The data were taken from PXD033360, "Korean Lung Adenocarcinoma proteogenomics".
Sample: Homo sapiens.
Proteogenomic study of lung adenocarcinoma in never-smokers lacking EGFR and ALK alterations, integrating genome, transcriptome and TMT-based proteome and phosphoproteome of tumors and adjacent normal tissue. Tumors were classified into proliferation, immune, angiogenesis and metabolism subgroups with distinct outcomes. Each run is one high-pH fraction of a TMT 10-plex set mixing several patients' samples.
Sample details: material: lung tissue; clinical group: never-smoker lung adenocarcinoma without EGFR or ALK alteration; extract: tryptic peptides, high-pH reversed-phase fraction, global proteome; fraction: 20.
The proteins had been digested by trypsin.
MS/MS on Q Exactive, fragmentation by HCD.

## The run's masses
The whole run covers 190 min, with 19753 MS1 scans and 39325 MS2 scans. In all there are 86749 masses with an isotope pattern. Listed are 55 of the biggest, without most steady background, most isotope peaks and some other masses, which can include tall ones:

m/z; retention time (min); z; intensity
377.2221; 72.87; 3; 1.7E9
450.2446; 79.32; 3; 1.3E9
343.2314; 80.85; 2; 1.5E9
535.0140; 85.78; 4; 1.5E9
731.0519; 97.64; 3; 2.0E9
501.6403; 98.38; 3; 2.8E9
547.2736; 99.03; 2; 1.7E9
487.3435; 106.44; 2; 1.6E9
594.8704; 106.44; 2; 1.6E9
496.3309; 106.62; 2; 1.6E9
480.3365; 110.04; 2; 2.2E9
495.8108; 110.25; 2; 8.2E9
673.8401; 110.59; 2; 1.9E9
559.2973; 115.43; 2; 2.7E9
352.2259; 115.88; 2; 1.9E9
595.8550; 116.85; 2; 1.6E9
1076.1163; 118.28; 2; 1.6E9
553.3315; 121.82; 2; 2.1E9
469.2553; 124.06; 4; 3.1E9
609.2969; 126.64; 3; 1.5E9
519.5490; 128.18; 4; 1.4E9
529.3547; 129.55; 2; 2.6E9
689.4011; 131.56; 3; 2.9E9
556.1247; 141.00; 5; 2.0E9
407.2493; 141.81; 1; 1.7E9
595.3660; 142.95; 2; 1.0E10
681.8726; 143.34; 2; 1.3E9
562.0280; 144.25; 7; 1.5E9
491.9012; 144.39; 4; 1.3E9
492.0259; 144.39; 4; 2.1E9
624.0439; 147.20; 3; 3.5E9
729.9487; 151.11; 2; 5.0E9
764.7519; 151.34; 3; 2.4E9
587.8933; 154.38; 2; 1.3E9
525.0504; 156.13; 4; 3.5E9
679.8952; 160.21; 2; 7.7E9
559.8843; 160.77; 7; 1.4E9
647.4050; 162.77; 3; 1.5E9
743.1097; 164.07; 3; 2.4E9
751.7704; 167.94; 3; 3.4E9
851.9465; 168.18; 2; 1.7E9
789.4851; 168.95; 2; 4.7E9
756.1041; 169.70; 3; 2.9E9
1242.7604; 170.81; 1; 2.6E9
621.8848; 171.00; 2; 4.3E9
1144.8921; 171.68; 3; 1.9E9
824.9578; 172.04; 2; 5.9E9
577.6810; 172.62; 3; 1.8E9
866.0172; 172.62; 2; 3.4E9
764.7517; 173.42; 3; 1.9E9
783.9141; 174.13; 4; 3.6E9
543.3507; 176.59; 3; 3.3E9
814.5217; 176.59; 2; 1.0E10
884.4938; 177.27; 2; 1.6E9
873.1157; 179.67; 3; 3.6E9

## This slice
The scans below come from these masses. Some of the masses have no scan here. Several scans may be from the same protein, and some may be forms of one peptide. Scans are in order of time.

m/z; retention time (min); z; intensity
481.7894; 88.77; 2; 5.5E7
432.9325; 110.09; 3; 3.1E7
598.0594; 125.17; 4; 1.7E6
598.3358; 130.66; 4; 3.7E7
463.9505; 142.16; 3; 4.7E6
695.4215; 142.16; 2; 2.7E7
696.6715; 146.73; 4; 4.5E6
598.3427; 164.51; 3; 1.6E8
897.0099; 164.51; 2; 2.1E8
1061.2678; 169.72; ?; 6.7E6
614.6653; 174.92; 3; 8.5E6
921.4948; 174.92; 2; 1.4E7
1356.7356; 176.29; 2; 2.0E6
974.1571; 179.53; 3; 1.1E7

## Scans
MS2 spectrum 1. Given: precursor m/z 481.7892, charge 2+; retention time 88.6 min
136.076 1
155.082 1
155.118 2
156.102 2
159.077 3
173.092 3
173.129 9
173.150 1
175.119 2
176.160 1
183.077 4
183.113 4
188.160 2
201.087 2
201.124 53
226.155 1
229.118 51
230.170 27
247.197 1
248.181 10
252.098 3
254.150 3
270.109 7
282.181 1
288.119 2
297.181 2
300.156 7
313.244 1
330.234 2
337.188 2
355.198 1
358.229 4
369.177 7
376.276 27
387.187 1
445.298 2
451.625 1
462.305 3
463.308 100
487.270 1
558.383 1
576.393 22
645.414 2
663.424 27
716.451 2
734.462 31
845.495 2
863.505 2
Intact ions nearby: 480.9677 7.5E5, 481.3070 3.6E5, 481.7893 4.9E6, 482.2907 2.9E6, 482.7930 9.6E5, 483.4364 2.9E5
ID: VEASISK[+229.1629], high
What each peak is: 159.077 int(AS), 173.092 int(EA-CO), 183.077 int(EA-H2O), 201.087 int(EA), 201.124 a2, 229.118 b2, 230.170 intact tag, 270.109 int(EAS-H2O), 288.119 int(EAS), 300.156 b3, 369.177 b4-H2O, 376.276 y1, 387.187 b4, 445.298 y2-H2O, 463.308 y2, 558.383 y3-H2O, 576.393 y3, 645.414 y4-H2O, 663.424 y4, 716.451 y5-H2O, 734.462 y5, 845.495 y6-H2O, 863.505 y6

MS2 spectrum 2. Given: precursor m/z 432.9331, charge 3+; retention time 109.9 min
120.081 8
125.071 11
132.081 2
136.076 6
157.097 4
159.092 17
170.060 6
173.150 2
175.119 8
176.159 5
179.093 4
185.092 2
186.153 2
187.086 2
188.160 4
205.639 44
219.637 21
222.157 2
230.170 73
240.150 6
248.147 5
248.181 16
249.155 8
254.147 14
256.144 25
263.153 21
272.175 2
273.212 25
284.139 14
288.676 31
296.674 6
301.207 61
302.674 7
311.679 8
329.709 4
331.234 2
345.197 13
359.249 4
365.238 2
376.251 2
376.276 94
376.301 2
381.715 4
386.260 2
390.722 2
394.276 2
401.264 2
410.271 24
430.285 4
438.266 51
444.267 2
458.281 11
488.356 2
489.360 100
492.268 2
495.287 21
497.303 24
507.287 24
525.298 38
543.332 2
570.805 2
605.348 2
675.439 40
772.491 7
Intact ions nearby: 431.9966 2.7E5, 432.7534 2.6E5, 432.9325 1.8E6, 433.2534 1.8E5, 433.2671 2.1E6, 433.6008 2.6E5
ID: [+229.1629]-AHSPWLK[+229.1629], high
What each peak is: 157.097 int(SP-CO), 159.092 immonium W, 185.092 int(SP), 219.637 b2++, 230.170 intact tag, 254.147 b3-H2O++, 256.144 int(PW-CO), 263.153 b3++, 273.212 a1, 284.139 int(PW), 301.207 b1, 302.674 b4-H2O++, 311.679 b4++, 329.709 y3-NH3++, 359.249 y1-NH3, 376.276 y1, 410.271 a2, 438.266 b2, 489.360 y2, 497.303 a3, 507.287 b3-H2O, 525.298 b3, 675.439 y3, 772.491 y4

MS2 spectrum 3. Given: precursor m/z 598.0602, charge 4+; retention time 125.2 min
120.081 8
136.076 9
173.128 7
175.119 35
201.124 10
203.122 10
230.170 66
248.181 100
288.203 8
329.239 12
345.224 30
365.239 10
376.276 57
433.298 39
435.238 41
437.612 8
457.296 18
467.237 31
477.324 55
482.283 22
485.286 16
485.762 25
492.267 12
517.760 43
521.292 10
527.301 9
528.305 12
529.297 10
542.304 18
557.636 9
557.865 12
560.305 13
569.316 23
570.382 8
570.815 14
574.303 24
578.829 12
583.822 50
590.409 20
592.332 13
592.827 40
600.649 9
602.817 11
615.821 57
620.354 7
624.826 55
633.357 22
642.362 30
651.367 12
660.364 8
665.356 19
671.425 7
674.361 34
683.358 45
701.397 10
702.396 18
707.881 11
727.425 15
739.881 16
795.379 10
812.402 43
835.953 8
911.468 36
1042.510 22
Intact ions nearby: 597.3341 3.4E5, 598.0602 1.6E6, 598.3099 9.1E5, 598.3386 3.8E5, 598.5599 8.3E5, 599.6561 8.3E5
ID: [+229.1629]-M[+15.9949]RPSTDTITVMVENSHGLR, high
What each peak is: 175.119 y1, 230.170 intact tag, 288.203 y2, 345.224 y3, 467.237 b6++, 482.283 y4, 517.760 b7++, 569.316 y5, 574.303 b8++, 615.821 b9-H2O++, 624.826 b9++, 674.361 b10++, 683.358 y6, 739.881 b11++, 795.379 y7-NH3, 812.402 y7, 911.468 y8, 1042.510 y9

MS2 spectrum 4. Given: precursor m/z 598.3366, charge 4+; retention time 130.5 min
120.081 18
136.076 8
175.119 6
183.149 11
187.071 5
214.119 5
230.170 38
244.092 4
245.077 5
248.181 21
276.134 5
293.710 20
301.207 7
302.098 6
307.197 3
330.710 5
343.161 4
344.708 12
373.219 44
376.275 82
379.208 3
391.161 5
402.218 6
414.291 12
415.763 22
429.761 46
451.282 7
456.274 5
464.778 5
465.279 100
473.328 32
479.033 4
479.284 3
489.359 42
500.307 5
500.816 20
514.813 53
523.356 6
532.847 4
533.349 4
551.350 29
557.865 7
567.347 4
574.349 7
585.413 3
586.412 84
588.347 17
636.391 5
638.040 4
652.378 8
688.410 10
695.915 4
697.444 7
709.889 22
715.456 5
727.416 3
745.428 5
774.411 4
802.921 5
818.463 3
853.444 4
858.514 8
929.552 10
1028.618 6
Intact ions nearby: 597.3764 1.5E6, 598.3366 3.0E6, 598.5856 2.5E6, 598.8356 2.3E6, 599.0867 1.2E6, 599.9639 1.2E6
ID: [+229.1629]-ALHHGLAVFQDEGAEPLK[+229.1629], high
What each peak is: 120.081 immonium F, 187.071 int(EG), 230.170 intact tag, 244.092 int(QD), 245.077 int(DE), 276.134 int(FQ), 293.710 y3++, 301.207 b1, 302.098 int(DEG), 344.708 b4++, 373.219 b5++, 376.275 y1, 379.208 int(HGLA), 391.161 int(FQD), 414.291 b2, 429.761 b6++, 456.274 b7-H2O++, 465.279 b7++, 489.359 y2, 514.813 b8++, 523.356 a3, 551.350 b3, 586.412 y3, 588.347 b9++, 652.378 b10++, 688.410 b4, 697.444 y4-H2O, 709.889 b11++, 715.456 y4, 727.416 b5-H2O, 745.428 b5, 774.411 b12++, 802.921 b13++, 858.514 b6, 929.552 b7, 1028.618 b8

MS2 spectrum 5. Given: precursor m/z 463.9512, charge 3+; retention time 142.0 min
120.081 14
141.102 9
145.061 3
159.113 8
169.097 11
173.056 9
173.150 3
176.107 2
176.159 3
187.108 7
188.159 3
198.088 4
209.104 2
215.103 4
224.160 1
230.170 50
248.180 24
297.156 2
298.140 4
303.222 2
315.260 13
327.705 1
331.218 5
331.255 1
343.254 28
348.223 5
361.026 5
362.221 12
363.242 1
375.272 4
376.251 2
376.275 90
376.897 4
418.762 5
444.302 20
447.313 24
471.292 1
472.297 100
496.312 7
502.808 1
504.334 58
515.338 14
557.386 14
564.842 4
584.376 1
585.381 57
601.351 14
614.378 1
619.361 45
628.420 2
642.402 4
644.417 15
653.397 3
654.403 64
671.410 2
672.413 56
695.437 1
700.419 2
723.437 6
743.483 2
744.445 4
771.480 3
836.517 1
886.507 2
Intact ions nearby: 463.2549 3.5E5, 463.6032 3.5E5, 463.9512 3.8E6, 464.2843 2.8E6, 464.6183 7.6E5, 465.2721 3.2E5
ID: [+229.1629]-LELSVDGAK[+229.1629], high
What each peak is: 145.061 int(DG-CO), 159.113 int(SV-CO), 169.097 int(SV-H2O), 173.056 int(DG), 187.108 int(SV), 215.103 int(VD), 224.160 y2++, 230.170 intact tag, 315.260 a1, 343.254 b1, 376.275 y1, 444.302 a2, 447.313 y2, 472.297 b2, 504.334 y3, 557.386 a3, 585.381 b3, 601.351 y4-H2O, 619.361 y4, 644.417 a4, 654.403 b4-H2O, 672.413 b4, 700.419 y5-H2O, 743.483 a5, 771.480 b5, 886.507 b6

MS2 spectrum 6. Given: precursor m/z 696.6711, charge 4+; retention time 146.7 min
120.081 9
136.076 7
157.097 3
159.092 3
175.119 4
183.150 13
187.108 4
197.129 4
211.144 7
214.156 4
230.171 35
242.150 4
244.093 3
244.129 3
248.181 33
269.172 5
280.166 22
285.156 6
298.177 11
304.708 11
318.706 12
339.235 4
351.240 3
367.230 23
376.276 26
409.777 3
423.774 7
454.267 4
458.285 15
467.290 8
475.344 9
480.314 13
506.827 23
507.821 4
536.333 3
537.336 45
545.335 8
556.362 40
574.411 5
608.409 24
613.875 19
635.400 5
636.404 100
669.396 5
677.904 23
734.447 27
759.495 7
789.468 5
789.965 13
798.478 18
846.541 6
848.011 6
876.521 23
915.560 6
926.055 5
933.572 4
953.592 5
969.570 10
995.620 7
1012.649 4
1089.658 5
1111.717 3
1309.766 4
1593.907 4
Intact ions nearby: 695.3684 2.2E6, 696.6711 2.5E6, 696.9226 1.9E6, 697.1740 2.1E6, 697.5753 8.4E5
ID: [+229.1629]-HLGVPLSVGVQLQDVPRGQVVK[+229.1629], high
What each peak is: 157.097 int(GV), 183.150 int(PL-CO), 187.108 int(SV), 197.129 int(VP), 211.144 int(PL), 214.156 int(QL-CO), 230.171 intact tag, 242.150 int(QL), 244.093 int(QD), 244.129 int(SVG), 269.172 b3++, 280.166 int(PLS-H2O), 285.156 int(GVQ), 298.177 int(PLS), 318.706 b4++, 339.235 a1, 367.230 b1, 376.276 y1, 423.774 b6++, 454.267 int(PLSVG), 458.285 b7-H2O++, 467.290 b7++, 475.344 y2, 480.314 b2, 506.827 y7++, 507.821 b8-H2O++, 536.333 b9-H2O++, 537.336 b3, 545.335 b9++, 556.362 y8++, 574.411 y3, 608.409 a4, 613.875 y9++, 636.404 b4, 669.396 y10-NH3++, 677.904 y10++, 734.447 y11++, 759.495 y5, 789.468 y12-H2O++, 789.965 y12-NH3++, 798.478 y12++, 846.541 b6, 848.011 y13++, 876.521 y14++, 915.560 b7-H2O, 926.055 y15++, 933.572 b7, 969.570 y16++, 995.620 y7-NH3, 1012.649 y7, 1089.658 b9, 1111.717 y8

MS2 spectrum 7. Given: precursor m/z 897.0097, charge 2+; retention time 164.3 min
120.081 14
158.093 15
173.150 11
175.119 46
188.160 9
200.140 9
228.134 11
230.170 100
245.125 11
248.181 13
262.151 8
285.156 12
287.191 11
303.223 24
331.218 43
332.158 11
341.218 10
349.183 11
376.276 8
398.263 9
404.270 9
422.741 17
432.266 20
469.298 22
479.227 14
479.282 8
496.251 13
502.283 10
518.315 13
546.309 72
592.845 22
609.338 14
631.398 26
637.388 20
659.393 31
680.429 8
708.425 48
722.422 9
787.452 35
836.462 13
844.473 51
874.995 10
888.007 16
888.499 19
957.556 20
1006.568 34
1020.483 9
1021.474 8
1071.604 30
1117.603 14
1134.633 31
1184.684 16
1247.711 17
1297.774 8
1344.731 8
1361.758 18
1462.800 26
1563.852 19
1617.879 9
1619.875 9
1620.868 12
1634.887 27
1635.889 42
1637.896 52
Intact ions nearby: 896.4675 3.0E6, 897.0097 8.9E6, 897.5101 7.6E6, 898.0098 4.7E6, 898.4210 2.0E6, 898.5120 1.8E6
ID: [+229.1629]-TTNIQGINLLFSSR, high
What each peak is: 120.081 immonium F, 158.093 y1-NH3, 175.119 y1, 200.140 int(NI-CO), 228.134 int(NI), 230.170 intact tag, 245.125 y2-NH3, 262.151 y2, 285.156 int(GIN), 303.223 a1, 331.218 b1, 332.158 y3-NH3, 341.218 int(INL), 349.183 y3, 404.270 a2, 432.266 b2, 479.227 y4-NH3, 496.251 y4, 518.315 a3, 546.309 b3, 609.338 y5, 631.398 a4, 659.393 b4, 722.422 y6, 787.452 b5, 836.462 y7, 844.473 b6, 888.007 parent-H2O++, 888.499 parent-NH3++, 957.556 b7, 1006.568 y9, 1071.604 b8, 1117.603 y10-NH3, 1134.633 y10, 1184.684 b9, 1247.711 y11, 1297.774 b10, 1344.731 y12-NH3, 1361.758 y12, 1462.800 y13

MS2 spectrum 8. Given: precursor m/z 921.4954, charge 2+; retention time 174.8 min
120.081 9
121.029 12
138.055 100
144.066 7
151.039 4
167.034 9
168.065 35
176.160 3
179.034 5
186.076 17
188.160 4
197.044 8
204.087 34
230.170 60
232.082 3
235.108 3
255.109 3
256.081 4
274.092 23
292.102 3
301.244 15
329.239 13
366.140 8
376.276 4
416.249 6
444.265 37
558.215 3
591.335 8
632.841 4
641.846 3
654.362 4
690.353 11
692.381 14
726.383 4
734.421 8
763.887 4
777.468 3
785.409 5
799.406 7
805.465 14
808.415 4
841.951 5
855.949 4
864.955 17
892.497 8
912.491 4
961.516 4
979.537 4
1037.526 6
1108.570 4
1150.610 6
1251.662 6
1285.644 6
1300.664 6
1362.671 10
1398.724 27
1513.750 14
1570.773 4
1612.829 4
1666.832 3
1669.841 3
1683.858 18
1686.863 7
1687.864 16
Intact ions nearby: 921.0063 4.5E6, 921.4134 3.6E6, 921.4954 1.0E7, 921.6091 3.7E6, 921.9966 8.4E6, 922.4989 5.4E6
ID: [+229.1629]-VDFTLSSERDFALL, high
What each peak is: 120.081 immonium F, 230.170 intact tag, 301.244 a1, 329.239 b1, 444.265 b2, 591.335 b3, 632.841 b9++, 690.353 b10++, 692.381 b4, 734.421 y6, 763.887 b11++, 777.468 a5, 799.406 b12++, 805.465 b5, 855.949 b13++, 892.497 b6, 912.491 parent-H2O++, 961.516 b7-H2O, 979.537 b7, 1037.526 y9, 1108.570 b8, 1150.610 y10, 1251.662 y11, 1362.671 b10-NH3, 1398.724 y12, 1513.750 y13

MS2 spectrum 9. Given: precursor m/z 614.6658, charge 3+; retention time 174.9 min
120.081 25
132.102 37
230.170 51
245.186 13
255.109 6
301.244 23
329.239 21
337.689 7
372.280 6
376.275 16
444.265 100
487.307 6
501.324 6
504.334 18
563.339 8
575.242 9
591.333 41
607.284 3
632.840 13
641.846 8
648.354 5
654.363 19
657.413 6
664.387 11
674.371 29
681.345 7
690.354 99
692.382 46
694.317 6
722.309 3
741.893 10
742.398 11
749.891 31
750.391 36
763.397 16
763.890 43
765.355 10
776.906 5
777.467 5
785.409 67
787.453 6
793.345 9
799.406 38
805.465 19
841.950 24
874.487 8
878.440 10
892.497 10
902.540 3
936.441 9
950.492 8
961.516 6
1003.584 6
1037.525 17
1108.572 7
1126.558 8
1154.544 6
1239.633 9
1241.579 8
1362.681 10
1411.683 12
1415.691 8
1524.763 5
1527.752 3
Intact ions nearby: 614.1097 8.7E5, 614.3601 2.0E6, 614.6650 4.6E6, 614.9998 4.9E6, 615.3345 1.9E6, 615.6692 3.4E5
Same neutral mass as scan 8, in a different charge state and at about the same time. The peaks in common include that scan's b5, b6, b8, b9++, b10++, b11++, b12++ and y9.
ID: [+229.1629]-VDFTLSSERDFALL, high
What each peak is: 120.081 immonium F, 132.102 y1, 230.170 intact tag, 245.186 y2, 301.244 a1, 329.239 b1, 444.265 b2, 563.339 a3, 591.333 b3, 632.840 b9++, 664.387 a4, 674.371 b4-H2O, 681.345 b10-H2O++, 690.354 b10++, 692.382 b4, 763.890 b11++, 777.467 a5, 787.453 b5-H2O, 799.406 b12++, 805.465 b5, 874.487 b6-H2O, 892.497 b6, 950.492 y8, 961.516 b7-H2O, 1037.525 y9, 1108.572 b8, 1362.681 b10-NH3

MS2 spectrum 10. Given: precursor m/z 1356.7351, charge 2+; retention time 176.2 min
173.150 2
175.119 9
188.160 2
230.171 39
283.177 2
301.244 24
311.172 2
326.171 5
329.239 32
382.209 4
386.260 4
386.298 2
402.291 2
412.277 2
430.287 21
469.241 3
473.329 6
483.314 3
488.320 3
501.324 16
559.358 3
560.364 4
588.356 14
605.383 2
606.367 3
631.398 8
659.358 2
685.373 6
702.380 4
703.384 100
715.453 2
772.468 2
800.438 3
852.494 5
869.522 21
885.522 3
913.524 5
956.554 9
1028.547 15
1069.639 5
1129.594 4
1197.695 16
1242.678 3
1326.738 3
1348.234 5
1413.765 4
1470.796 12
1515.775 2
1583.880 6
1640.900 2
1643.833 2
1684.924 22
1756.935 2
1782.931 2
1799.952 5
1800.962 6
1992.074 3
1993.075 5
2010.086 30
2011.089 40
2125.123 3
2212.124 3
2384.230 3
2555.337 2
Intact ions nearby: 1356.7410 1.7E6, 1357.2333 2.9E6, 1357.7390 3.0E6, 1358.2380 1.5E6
ID: [+229.1629]-VTASDPLDTLGSEGALSPGGVASLLR, high
What each peak is: 175.119 y1, 230.171 intact tag, 301.244 a1, 311.172 int(PGGV), 326.171 int(DPL), 329.239 b1, 382.209 int(PGGVA), 402.291 a2, 412.277 b2-H2O, 430.287 b2, 469.241 int(PGGVAS), 473.329 a3, 483.314 b3-H2O, 488.320 y4, 501.324 b3, 559.358 y5, 560.364 a4, 588.356 b4, 685.373 b5-H2O, 703.384 b5, 715.453 y7, 772.468 y8, 800.438 b6, 852.494 y9-NH3, 869.522 y9, 885.522 a7, 913.524 b7, 956.554 y10, 1028.547 b8, 1069.639 y11, 1129.594 b9, 1197.695 y13, 1242.678 b10, 1326.738 y14, 1348.234 parent-NH3++, 1413.765 y15, 1470.796 y16, 1515.775 b13, 1583.880 y17, 1643.833 b15, 1684.924 y18, 1756.935 b16, 1782.931 y19-NH3, 1799.952 y19, 1800.962 y19 iso1, 1992.074 y21-H2O, 1993.075 y21-NH3, 2010.086 y21, 2011.089 y21 iso1, 2125.123 y22, 2384.230 y25

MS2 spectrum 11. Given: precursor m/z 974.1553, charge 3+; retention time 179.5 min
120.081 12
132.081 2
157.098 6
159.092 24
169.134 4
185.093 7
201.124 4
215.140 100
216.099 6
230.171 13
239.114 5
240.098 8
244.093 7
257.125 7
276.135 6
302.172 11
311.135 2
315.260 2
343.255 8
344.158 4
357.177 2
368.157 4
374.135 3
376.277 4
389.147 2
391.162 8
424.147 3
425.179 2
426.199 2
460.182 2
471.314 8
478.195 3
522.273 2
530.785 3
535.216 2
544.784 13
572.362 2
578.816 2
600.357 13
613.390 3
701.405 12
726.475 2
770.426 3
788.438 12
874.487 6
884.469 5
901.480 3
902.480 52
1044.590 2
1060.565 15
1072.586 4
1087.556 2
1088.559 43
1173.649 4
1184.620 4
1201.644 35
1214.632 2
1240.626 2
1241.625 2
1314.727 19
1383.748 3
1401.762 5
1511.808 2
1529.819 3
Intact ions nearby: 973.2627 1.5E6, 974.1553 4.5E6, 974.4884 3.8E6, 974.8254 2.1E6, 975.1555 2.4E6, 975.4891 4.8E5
ID: [+229.1629]-LQETSNWLLSQQQADGSFQDLSPV, high
What each peak is: 120.081 immonium F, 157.098 int(SP-CO), 159.092 immonium W, 185.093 int(SP), 201.124 int(LS), 215.140 y2, 216.099 int(SQ), 230.171 intact tag, 244.093 int(QD), 257.125 int(QQ), 276.135 int(FQ), 302.172 y3, 315.260 a1, 343.255 b1, 344.158 int(SQQ), 357.177 int(QDL), 391.162 int(FQD), 471.314 b2, 478.195 int(SFQD), 572.362 a3, 600.357 b3, 701.405 b4, 770.426 b5-H2O, 788.438 b5, 874.487 a6, 884.469 b6-H2O, 902.480 b6, 1060.565 a7, 1088.559 b7, 1173.649 a8, 1184.620 b8-NH3, 1201.644 b8, 1314.727 b9, 1383.748 b10-H2O, 1401.762 b10, 1511.808 b11-H2O, 1529.819 b11

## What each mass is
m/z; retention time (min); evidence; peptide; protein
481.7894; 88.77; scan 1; VEASISK[+229.1629]; C4B (or a close relative)
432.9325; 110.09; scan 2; [+229.1629]-AHSPWLK[+229.1629]; C4B (or a close relative)
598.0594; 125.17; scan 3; [+229.1629]-M[+15.9949]RPSTDTITVMVENSHGLR; C4B (or a close relative)
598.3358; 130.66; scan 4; [+229.1629]-ALHHGLAVFQDEGAEPLK[+229.1629]; C4B (or a close relative)
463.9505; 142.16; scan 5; [+229.1629]-LELSVDGAK[+229.1629]; C4B (or a close relative)
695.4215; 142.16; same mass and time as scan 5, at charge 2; [+229.1629]-LELSVDGAK[+229.1629]; C4B (or a close relative)
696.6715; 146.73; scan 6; [+229.1629]-HLGVPLSVGVQLQDVPRGQVVK[+229.1629]; C4B (or a close relative)
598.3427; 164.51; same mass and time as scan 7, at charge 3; [+229.1629]-TTNIQGINLLFSSR; C4B (or a close relative)
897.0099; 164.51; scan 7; [+229.1629]-TTNIQGINLLFSSR; C4B (or a close relative)
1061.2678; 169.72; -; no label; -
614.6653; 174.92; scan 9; [+229.1629]-VDFTLSSERDFALL; C4B (or a close relative)
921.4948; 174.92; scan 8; [+229.1629]-VDFTLSSERDFALL; C4B (or a close relative)
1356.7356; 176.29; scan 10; [+229.1629]-VTASDPLDTLGSEGALSPGGVASLLR; C4B (or a close relative)
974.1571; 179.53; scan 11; [+229.1629]-LQETSNWLLSQQQADGSFQDLSPV; C4B

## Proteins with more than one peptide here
- Scans 1, 2, 3, 4, 5, 6, 7, 8, 9, 10 and 11: 10 peptides of Complement C4-B (C4B, P0C0L5). These scans cover residues 32-53, 72-85, 112-118, 124-137, 167-185, 571-579, 980-1005, 1100-1123, 1148-1165 and 1168-1174 of its 1744 residues. 9 of the peptides could also come from a close relative.